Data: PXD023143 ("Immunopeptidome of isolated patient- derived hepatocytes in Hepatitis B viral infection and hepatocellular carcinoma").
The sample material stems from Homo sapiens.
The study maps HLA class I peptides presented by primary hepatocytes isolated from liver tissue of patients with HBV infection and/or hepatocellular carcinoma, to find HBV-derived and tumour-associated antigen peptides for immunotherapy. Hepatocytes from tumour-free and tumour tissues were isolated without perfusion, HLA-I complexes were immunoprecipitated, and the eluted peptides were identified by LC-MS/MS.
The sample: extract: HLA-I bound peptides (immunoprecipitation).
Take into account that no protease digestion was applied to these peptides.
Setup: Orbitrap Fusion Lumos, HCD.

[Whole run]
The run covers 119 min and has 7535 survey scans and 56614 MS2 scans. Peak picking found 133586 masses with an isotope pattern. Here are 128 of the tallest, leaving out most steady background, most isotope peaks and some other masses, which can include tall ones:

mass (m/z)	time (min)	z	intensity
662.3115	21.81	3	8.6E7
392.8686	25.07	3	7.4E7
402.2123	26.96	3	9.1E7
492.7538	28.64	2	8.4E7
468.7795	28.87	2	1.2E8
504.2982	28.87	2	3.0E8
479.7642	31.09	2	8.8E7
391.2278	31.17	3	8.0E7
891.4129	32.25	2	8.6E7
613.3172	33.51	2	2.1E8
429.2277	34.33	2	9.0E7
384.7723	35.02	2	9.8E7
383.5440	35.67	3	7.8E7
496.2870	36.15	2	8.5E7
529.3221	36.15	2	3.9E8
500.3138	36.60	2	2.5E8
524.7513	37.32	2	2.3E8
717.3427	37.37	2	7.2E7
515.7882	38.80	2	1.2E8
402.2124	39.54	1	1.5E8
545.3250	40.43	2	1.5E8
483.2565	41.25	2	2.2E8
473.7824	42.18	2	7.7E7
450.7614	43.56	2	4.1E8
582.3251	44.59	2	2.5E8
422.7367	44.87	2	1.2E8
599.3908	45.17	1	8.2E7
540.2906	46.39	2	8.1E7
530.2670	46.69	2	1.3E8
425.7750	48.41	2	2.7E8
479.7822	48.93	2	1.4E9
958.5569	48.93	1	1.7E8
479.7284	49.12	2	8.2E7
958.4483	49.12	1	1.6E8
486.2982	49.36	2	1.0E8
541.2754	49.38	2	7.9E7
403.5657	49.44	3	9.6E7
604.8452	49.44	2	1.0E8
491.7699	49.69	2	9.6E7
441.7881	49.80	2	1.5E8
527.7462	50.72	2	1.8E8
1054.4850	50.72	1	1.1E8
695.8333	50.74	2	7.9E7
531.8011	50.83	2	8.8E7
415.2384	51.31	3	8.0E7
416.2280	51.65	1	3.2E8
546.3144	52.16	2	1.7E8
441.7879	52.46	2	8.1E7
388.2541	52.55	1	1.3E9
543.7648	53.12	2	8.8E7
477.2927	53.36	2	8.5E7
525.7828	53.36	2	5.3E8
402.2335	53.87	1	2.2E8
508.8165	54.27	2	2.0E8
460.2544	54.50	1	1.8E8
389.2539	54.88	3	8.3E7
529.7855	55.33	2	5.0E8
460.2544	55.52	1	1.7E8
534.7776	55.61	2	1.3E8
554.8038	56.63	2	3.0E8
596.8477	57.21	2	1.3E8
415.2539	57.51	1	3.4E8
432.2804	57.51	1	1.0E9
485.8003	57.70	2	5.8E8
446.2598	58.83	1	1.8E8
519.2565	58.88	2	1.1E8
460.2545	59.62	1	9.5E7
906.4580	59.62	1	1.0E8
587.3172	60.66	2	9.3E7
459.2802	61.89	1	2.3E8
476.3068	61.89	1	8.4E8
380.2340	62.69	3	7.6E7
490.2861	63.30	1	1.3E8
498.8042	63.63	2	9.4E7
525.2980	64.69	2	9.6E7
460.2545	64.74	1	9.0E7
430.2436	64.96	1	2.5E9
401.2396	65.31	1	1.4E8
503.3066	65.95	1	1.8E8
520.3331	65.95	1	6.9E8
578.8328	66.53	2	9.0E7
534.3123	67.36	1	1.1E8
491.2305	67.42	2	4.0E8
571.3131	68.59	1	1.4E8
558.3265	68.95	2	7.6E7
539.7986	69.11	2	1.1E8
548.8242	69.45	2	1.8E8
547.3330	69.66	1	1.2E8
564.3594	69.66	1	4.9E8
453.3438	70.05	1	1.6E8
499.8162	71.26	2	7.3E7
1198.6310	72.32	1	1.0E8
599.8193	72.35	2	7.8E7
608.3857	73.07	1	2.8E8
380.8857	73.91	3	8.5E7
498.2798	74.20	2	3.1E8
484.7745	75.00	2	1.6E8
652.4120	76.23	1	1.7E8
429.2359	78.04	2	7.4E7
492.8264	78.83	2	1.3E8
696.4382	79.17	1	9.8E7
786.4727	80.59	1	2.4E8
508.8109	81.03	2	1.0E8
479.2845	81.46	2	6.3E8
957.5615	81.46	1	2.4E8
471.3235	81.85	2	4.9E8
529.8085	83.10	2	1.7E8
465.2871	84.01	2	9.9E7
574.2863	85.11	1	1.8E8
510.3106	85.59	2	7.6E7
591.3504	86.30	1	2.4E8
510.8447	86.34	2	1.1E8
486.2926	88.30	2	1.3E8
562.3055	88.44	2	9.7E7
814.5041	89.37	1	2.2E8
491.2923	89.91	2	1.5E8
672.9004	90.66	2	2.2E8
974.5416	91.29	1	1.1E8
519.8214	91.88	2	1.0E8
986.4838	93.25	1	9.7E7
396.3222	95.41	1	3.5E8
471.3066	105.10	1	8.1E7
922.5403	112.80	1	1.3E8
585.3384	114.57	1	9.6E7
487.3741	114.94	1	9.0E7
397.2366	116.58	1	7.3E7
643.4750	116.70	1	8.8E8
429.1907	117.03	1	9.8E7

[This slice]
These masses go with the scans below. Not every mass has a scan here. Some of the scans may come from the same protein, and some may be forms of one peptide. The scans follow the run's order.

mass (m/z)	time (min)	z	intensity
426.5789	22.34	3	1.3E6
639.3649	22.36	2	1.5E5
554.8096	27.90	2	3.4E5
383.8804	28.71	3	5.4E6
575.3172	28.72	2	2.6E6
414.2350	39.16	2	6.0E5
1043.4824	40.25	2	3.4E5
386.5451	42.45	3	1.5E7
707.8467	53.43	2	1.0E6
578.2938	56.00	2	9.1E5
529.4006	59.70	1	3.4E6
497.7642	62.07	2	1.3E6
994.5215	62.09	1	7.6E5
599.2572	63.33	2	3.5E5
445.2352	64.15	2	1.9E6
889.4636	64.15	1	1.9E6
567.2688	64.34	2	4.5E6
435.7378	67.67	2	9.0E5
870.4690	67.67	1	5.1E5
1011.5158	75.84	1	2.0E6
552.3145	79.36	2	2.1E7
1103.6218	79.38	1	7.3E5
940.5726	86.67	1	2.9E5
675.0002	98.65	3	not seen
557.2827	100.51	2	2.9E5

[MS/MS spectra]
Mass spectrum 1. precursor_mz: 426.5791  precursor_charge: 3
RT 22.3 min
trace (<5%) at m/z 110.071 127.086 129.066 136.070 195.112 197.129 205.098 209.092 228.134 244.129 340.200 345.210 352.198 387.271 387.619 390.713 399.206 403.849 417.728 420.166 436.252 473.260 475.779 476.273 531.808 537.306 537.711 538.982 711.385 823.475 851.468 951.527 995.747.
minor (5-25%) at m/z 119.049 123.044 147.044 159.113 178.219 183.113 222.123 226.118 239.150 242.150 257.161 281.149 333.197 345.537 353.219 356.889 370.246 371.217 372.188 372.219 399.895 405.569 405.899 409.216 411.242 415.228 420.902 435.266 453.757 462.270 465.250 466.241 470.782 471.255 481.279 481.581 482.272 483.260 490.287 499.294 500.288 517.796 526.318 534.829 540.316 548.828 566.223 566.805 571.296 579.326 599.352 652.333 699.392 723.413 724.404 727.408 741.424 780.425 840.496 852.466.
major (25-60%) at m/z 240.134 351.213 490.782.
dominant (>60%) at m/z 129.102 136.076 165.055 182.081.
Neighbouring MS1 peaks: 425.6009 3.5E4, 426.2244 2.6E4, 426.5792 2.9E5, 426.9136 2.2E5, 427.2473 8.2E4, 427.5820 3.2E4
Ion assignments: y1 182.081, y2 281.149, y4 537.306, y5 652.333, y6 780.425, y6^2 390.713, b2 257.161, b3 370.246, b6 741.424, b6^2 371.217, b7^2 435.266, b8^2 499.294, b9^2 548.828, y9-17^2 566.805, b2-18 239.150, b2-17 240.134, b3-17 353.219, b4-17 481.279, b6-18 723.413, b6-17 724.404, b8-18^2 490.287, b8-17^2 490.782, b9-17^2 540.316, prec-17^3 420.902, internal-QKD 372.188, internal-DKQV 471.255, Imm-Y 136.076
Call: KQLQKDKQVY, probability 99%
From: Guanine nucleotide-binding protein G(s) subunit alpha isoforms short (GNAS, P63092)

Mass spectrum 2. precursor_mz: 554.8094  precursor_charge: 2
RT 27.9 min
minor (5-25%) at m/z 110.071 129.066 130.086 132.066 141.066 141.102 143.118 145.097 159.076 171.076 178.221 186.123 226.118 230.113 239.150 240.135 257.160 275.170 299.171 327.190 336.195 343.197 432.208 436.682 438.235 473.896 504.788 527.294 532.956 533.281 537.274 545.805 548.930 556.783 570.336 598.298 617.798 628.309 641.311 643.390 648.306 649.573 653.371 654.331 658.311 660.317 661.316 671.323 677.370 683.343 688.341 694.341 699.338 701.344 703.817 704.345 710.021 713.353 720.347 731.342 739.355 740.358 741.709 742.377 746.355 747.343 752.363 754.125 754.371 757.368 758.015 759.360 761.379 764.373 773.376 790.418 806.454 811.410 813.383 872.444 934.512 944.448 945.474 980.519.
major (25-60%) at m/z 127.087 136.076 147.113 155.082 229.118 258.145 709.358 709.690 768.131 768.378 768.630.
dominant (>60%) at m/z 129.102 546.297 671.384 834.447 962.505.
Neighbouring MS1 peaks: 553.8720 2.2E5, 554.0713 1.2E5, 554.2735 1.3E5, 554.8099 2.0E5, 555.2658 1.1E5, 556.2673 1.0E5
Ion assignments: y1 147.113, y2 275.170, y3 438.235, y6 740.358, b5 570.336, b6 671.384, b6^2 336.195, b7 834.447, b8 962.505, y1-18 129.102, y1-17 130.086, y2-18 257.160, y2-17 258.145, b2-17 239.150, b6-18 653.371, b6-18^2 327.190, b8-17 945.474, a6 643.390, a7 806.454, a8 934.512, prec-18^2 545.805, prec-17^2 546.297, Imm-Y 136.076
Call: RVLSNTYQK, probability 99%
From: Nuclear GTPase SLIP-GC (NUGGC, Q68CJ6)

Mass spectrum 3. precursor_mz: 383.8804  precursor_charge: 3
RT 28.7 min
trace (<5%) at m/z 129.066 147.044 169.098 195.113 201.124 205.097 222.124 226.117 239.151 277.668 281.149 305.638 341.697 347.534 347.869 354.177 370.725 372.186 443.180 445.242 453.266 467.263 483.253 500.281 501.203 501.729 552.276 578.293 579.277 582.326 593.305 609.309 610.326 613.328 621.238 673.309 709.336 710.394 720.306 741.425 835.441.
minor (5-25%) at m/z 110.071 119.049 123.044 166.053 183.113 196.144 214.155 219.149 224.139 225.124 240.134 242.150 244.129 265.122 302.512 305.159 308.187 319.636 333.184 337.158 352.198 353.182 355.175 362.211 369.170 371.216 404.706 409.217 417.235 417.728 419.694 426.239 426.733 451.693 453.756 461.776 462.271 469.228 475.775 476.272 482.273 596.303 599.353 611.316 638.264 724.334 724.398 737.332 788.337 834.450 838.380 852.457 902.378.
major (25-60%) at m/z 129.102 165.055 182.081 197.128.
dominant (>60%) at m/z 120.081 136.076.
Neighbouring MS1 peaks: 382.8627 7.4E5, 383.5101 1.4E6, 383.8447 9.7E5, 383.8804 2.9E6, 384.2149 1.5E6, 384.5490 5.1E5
Relative to scan 1, this peptide measures about 128.10 Da lighter. The peaks in common include that scan's y1 and y2. Shifted by that mass, divided by the ion's charge: that scan's b3 to 242.150 (b2 here), b6 to 613.328 (b5 here), b7^2 to 371.216 (b6^2 here).
Ion assignments: y1 182.081, y2 281.149, b2 242.150, b5 613.328, b6 741.425, b6^2 371.216, b2-18 224.139, b2-17 225.124, b3-18 352.198, b3-17 353.182, b5-17 596.303, b6-17 724.398, b6-18^2 362.211, b7-17 852.457, b7-18^2 426.239, b7-17^2 426.733, b8-18^2 475.775, a2 214.155, internal-QKD 372.186, internal-QKDK 500.281, Imm-Y 136.076, b8-18^2 13C 476.272
Call: QLQKDKQVY, probability 99%
From: Guanine nucleotide-binding protein G(s) subunit alpha isoforms short (GNAS, P63092)

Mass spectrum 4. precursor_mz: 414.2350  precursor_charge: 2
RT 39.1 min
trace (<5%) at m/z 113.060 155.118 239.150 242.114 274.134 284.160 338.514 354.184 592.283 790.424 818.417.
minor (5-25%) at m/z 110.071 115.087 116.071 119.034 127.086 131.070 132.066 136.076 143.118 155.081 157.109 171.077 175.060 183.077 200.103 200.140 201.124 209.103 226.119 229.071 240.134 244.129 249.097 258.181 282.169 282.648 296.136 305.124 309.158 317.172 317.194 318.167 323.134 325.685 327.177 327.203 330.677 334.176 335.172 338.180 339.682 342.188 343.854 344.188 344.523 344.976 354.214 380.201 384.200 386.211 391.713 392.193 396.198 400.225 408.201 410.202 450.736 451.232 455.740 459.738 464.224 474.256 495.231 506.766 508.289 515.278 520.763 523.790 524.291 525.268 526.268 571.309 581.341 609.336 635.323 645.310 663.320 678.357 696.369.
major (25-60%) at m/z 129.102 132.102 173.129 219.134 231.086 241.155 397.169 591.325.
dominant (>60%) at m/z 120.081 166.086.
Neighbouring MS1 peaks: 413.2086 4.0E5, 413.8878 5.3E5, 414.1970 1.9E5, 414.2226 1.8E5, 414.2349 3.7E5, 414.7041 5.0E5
Ion assignments: y1 132.102, y2 219.134, y5 474.256, y6 571.309, b2 200.140, b4 354.214, b6 508.289, b7 609.336, b8 696.369, y2-18 201.124, b3-18 239.150, b3-17 240.134, b7-18 591.325, b8-18 678.357, b8-18^2 339.682, a7 581.341, internal-AGP 226.119, internal-GPPG 309.158
Call: KAGPPGTSL, probability 99%
From: Nuclear GTPase SLIP-GC (NUGGC, Q68CJ6)

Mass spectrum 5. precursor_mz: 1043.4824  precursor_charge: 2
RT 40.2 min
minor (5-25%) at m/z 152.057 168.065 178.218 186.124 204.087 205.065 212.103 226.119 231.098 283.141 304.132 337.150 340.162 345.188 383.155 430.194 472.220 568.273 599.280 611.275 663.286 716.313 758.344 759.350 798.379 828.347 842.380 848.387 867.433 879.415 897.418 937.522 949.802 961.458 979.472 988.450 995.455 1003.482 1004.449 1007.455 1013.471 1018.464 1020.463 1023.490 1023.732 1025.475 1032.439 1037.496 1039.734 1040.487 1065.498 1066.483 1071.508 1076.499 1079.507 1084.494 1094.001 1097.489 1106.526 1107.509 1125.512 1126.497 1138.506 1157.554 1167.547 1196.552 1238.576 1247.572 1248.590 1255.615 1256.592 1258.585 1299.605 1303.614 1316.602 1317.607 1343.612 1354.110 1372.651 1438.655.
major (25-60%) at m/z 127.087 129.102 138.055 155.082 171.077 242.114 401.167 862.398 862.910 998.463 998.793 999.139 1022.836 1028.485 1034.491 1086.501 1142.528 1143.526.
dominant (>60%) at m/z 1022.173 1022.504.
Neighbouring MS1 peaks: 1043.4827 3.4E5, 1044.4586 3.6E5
Ion assignments: -
Call: no reliable match

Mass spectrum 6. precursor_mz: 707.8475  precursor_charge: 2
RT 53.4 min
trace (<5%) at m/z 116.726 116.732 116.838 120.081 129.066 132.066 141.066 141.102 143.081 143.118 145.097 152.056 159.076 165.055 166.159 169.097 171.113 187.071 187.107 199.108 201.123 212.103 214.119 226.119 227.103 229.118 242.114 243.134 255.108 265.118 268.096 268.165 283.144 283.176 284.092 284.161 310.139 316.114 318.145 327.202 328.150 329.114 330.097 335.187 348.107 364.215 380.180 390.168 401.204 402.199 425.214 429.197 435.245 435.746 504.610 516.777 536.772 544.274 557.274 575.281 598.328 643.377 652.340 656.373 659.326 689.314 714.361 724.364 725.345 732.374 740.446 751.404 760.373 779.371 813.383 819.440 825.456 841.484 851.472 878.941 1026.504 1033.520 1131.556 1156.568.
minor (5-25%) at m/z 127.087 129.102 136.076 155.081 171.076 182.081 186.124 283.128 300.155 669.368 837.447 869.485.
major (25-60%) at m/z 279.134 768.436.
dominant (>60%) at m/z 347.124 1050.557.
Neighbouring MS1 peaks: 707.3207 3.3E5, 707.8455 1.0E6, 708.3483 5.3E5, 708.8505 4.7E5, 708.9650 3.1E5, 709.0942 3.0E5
Ion assignments: -
Call: no confident match

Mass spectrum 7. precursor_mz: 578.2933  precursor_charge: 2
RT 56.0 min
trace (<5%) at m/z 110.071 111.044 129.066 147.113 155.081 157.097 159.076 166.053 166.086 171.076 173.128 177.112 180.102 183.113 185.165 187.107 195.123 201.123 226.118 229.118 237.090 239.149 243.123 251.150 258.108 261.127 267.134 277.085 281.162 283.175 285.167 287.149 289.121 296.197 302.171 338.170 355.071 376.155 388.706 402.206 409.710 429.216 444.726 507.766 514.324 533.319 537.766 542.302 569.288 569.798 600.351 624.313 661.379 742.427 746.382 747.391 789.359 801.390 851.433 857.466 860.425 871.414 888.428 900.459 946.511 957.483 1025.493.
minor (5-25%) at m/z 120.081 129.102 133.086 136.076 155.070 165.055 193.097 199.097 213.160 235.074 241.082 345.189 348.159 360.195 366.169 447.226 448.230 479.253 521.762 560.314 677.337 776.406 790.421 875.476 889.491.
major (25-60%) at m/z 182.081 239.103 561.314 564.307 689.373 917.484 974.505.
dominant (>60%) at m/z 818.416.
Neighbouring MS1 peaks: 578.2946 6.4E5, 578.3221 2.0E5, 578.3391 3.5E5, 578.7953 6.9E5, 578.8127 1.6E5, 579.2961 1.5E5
Ion assignments: y1 182.081, y2 239.103, y3 338.170, y7 871.414, b2 285.167, b3 448.230, b4 561.314, b4^2 281.162, b5 689.373, b5^2 345.189, b6 818.416, b6^2 409.710, b7 917.484, b8 974.505, b6-17 801.390, b7-17 900.459, b8-17 957.483, a4 533.319, a5 661.379, a6 790.421, a7 889.491, a8 946.511, prec-18^2 569.288, internal-VG-28 129.102, internal-VG 157.097, internal-EV-28 201.123, internal-EV 229.118, internal-QE 258.108, Imm-Y 136.076
Call: RQYLQEVGY, probability 99%
From: Striatin (STRN, O43815) (or a close relative)

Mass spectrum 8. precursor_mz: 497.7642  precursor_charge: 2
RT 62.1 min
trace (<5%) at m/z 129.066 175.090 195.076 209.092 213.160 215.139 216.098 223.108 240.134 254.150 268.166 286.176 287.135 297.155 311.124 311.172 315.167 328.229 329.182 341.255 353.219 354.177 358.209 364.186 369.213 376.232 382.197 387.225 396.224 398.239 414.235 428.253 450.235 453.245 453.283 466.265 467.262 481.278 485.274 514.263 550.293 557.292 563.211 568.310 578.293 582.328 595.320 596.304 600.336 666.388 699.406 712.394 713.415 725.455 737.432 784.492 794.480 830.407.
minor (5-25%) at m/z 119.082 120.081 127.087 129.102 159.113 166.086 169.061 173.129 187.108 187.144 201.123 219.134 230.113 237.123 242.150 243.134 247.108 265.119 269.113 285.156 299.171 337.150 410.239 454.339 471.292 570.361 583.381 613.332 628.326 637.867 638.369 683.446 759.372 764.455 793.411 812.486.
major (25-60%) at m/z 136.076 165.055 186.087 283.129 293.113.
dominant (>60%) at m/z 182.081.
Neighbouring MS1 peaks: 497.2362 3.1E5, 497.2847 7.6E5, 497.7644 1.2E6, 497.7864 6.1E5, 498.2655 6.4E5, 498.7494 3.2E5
Ion assignments: y1 182.081, y2 283.129, y3 382.197, b2 186.087, b3 299.171, b5 514.263, b6 613.332, b7 712.394, y2-18 265.119, y3-18 364.186, b2-17 169.061, b6-18 595.320, b6-17 596.304, internal-SVV-18 268.166, internal-SVV 286.176, internal-QSV-18 297.155, internal-IQS-18 311.172, internal-QSV 315.167, internal-IQS 329.182, internal-SVVT 387.225, internal-QSVV 414.235, internal-IQSV 428.253, Imm-Y 136.076
Call: GQIQSVVTY, probability 99%
From: Integrin alpha-M (ITGAM, P11215)

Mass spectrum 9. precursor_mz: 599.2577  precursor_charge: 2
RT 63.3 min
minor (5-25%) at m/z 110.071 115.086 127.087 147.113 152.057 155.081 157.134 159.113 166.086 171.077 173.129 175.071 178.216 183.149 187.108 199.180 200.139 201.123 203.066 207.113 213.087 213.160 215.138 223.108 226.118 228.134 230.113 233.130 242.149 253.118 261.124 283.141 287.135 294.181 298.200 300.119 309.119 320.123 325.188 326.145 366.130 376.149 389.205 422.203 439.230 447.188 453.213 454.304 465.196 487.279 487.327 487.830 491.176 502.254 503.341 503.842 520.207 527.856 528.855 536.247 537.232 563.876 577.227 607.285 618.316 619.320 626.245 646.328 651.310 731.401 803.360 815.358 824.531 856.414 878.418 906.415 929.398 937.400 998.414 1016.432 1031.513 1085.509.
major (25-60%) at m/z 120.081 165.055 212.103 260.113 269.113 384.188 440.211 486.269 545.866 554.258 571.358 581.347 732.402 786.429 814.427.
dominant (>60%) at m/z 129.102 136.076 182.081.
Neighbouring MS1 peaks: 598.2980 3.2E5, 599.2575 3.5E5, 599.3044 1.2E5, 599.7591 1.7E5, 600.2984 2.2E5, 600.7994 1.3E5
Ion assignments: y1 182.081, y2 269.113, b2 212.103, b3 326.145, b4 439.230, b5 554.258, b6 651.310, b8 929.398, b9 1016.432, y3-18 366.130, y5-18 626.245, b3-17 309.119, b4-17 422.203, b5-18 536.247, b5-17 537.232, b9-18 998.414, internal-PNI 325.188, internal-DPY 376.149, internal-PNID 440.211, internal-DPYD 491.176, Imm-Y 136.076
Call: NPNIDPYDSY, probability 98%
From: Striatin (STRN, O43815)

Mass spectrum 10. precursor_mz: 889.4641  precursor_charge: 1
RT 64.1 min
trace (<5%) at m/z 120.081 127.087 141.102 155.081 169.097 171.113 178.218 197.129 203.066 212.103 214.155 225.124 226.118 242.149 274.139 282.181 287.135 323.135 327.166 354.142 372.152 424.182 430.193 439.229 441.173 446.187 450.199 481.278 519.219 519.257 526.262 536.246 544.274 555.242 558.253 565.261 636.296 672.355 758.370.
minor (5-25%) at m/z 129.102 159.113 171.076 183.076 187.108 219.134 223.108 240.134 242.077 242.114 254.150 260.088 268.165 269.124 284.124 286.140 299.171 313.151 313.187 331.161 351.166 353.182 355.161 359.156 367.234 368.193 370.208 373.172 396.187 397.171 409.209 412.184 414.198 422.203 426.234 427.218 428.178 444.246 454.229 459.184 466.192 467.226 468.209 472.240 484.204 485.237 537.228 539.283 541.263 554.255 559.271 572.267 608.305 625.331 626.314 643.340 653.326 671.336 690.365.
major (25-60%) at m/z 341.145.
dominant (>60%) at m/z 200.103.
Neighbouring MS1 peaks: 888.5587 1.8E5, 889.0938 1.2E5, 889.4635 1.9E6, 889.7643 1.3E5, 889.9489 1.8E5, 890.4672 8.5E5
Ion assignments: y2 219.134, y7 690.365, b2 200.103, b3 313.187, b4 370.208, b5 485.237, b6 572.267, b7 671.336, b8 758.370, y6-18 559.271, y7-18 672.355, b4-17 353.182, b5-18 467.226, b5-17 468.209, b6-18 554.255, b6-17 555.242, b7-18 653.326, a6 544.274, a7 643.340, internal-GDS-18 242.077, internal-GDS 260.088, internal-SVS 274.139, internal-IGD 286.140, internal-QIG 299.171, internal-GDSV 359.156, internal-IGDS 373.172, internal-QIGD 414.198
Call: AQIGDSVSL, probability 99%
From: Vascular cell adhesion protein 1 (VCAM1, P19320)

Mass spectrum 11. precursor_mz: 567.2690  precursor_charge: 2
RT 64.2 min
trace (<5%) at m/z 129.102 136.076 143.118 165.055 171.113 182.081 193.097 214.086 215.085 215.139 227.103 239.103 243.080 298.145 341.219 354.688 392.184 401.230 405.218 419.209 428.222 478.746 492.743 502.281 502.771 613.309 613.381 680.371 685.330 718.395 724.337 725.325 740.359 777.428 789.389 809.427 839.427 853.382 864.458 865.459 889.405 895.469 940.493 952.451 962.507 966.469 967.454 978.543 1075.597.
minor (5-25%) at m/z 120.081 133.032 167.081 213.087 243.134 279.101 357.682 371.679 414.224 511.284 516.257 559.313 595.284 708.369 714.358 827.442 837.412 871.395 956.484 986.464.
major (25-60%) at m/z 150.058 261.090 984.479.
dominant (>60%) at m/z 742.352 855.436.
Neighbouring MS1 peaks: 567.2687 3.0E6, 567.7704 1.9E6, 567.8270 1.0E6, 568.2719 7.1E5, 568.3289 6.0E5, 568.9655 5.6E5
Ion assignments: y1 150.058, y2 279.101, y3 392.184, y7 889.405, y8 986.464, b3 401.230, b4 516.257, b5 613.309, b6 742.352, b6^2 371.679, b7 855.436, b7^2 428.222, b8 984.479, b8^2 492.743, y2-18 261.090, y7-18 871.395, b6-18 724.337, b6-17 725.325, b8-18 966.469, b8-17 967.454, a6 714.358, a7 827.442, a8 956.484, internal-DP 213.087, internal-EI-28 215.139, internal-PE 227.103, internal-EI 243.134, internal-PRDPE 595.284, internal-PRDPEI 708.369, Imm-F 120.081
Call: FPRDPEIEM, probability 99%
From: Vascular cell adhesion protein 1 (VCAM1, P19320)

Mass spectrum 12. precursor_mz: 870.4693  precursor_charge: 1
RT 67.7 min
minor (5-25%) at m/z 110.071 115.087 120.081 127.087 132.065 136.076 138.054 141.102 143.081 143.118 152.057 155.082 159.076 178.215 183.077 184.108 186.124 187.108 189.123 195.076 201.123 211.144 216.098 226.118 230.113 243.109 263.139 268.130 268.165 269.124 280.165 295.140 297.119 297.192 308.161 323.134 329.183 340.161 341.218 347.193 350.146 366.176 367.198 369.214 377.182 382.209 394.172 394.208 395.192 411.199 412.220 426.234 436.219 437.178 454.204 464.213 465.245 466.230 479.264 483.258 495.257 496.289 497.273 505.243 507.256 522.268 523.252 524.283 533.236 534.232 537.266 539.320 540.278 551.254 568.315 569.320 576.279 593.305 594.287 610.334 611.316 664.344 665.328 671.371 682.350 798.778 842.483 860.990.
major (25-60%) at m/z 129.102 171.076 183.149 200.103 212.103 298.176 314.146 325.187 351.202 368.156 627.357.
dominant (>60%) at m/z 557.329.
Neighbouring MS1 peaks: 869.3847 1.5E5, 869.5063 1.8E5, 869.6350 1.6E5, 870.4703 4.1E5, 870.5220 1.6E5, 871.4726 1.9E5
Ion assignments: y2 189.123, y4 347.193, y6 557.329, y7 671.371, b2 200.103, b3 314.146, b4 411.199, b5 524.283, b6 611.316, b7 682.350, y4-18 329.183, y6-18 539.320, b4-17 394.172, b5-17 507.256, b6-18 593.305, b6-17 594.287, b7-18 664.344, b7-17 665.328, a5 496.289, internal-SAG 216.098, internal-PLS-18 280.165, internal-PLS 298.176, internal-NPL 325.187, internal-QNP 340.161, internal-PLSA 369.214, internal-NPLS 412.220, internal-PLSAG 426.234
Call: AQNPLSAGL, probability 99%
From: Dynactin subunit 2 (DCTN2, Q13561)

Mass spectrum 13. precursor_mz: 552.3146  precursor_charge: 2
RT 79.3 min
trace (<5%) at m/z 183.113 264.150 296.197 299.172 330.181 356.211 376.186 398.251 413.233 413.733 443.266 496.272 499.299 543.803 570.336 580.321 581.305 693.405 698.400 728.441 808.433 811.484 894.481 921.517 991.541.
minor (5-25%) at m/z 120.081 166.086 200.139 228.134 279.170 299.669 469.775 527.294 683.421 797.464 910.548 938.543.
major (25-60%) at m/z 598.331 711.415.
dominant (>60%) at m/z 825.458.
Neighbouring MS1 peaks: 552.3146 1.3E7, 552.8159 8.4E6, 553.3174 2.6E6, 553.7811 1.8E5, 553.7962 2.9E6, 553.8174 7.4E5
Ion assignments: y1 166.086, y2 279.170, b3 398.251, b4 527.294, b4^2 264.150, b5 598.331, b5^2 299.669, b6 711.415, b6^2 356.211, b7 825.458, b7^2 413.233, b8 938.543, b8^2 469.775, y3-17 376.186, b5-18 580.321, b5-17 581.305, b6-18 693.405, b7-17 808.433, b8-17 921.517, a4 499.299, a5 570.336, a6 683.421, a7 797.464, a8 910.548, prec-17^2 543.803, internal-LN-28 200.139, internal-LN 228.134, internal-ALN 299.172, Imm-F 120.081
Call: RLQEALNLF, probability 99%
From: Guanine nucleotide-binding protein G(s) subunit alpha isoforms short (GNAS, P63092)

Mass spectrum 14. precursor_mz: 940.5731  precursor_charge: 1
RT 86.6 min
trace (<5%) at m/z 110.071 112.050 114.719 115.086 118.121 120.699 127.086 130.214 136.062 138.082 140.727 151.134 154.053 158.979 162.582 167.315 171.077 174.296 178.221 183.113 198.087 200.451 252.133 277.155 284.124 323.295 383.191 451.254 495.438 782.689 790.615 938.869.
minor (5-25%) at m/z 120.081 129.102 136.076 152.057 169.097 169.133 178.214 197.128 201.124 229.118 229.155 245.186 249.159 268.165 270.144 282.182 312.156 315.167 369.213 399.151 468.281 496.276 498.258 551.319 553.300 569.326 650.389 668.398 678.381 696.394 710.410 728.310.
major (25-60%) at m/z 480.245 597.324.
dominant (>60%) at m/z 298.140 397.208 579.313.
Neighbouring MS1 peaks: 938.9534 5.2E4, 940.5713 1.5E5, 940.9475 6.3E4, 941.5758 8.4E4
Ion assignments: y2 245.186, b2 197.128, b3 268.165, b4 397.208, b5 496.276, b6 597.324, b7 696.394, b6-18 579.313, b7-18 678.381, a2 169.133, a4 369.213, a5 468.281, a6 569.326, a7 668.398, internal-PAE 298.140, internal-PAEVT 498.258
Call: VPAEVTVIL, probability 99%
From: Enolase-phosphatase E1 (ENOPH1, Q9UHY7)

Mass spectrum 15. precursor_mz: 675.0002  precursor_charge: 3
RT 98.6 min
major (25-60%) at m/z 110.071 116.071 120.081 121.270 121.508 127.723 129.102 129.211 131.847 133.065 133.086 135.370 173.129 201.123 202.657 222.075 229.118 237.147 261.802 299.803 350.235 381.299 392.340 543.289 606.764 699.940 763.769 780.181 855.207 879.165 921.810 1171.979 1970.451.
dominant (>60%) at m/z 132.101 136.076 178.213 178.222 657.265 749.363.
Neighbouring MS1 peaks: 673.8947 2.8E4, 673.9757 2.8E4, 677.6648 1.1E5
Ion assignments: -
Call: no peptide assigned

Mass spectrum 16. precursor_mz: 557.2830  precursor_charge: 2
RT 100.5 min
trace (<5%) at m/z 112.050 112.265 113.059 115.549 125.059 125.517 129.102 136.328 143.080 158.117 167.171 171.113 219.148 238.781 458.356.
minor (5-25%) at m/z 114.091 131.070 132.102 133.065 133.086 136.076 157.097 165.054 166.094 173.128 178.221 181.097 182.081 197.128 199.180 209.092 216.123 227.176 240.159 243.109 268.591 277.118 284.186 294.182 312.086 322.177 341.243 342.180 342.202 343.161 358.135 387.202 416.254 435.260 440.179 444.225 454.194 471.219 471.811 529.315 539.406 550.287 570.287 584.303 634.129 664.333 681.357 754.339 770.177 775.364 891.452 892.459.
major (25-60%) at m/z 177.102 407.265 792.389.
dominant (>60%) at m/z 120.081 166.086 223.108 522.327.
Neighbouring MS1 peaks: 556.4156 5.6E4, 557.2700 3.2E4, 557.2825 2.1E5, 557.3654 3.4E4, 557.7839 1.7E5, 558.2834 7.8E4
Ion assignments: y1 166.086, y2 223.108, b2 209.092, b3 322.177, b4 435.260, b5 550.287, b6 664.333, b7 792.389, b8 891.452, b7-17 775.364, a2 181.097, a3 294.182, a4 407.265, internal-VG-28 129.102, internal-VG 157.097, internal-LL-28 199.180, internal-LL 227.176, internal-NQ 243.109, internal-NQV 342.180, internal-LLD 342.202, internal-LDN 343.161, internal-DNQ 358.135, internal-LDNQ 471.219, internal-PLLDNQ 681.357, Imm-F 120.081
Call: (-17.03)-QPLLDNQVGF, probability 99%
From: Proteasome subunit beta type-1 (PSMB1, P20618)

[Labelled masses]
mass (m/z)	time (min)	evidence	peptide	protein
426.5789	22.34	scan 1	KQLQKDKQVY	GNAS
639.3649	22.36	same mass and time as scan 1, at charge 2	KQLQKDKQVY	GNAS
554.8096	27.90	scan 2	RVLSNTYQK	NUGGC
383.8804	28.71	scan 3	QLQKDKQVY	GNAS
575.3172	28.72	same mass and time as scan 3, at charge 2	QLQKDKQVY	GNAS
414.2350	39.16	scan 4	KAGPPGTSL	NUGGC
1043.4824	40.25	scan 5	unknown	-
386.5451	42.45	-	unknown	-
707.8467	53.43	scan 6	unknown	-
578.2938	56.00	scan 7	RQYLQEVGY	STRN (or a close relative)
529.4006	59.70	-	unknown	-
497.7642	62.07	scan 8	GQIQSVVTY	ITGAM
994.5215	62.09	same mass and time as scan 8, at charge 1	GQIQSVVTY	ITGAM
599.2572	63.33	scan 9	NPNIDPYDSY	STRN
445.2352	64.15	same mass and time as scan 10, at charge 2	AQIGDSVSL	VCAM1
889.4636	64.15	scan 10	AQIGDSVSL	VCAM1
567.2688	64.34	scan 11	FPRDPEIEM	VCAM1
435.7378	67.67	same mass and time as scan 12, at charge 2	AQNPLSAGL	DCTN2
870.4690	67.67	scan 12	AQNPLSAGL	DCTN2
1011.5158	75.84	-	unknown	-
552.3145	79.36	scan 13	RLQEALNLF	GNAS
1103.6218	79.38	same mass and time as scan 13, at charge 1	RLQEALNLF	GNAS
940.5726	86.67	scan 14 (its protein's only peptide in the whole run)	VPAEVTVIL	ENOPH1 (rests on one peptide)
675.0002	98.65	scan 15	unknown	-
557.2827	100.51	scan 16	(-17.03)-QPLLDNQVGF	PSMB1

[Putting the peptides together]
- Scans 1, 3 and 13: 3 peptides of Guanine nucleotide-binding protein G(s) subunit alpha isoforms short (GNAS, P63092). These scans cover residues 28-37 and 265-273 of its 394 residues.
- Scans 2 and 4: 2 peptides of Nuclear GTPase SLIP-GC (NUGGC, Q68CJ6). These scans cover residues 59-67 and 788-796 of its 796 residues.
- Scans 7 and 9: 2 peptides of Striatin (STRN, O43815). These scans cover residues 163-171 and 547-556 of its 780 residues. 1 of the peptides could also come from a close relative.
- Scans 10 and 11: 2 peptides of Vascular cell adhesion protein 1 (VCAM1, P19320). These scans cover residues 37-45 and 403-411 of its 739 residues.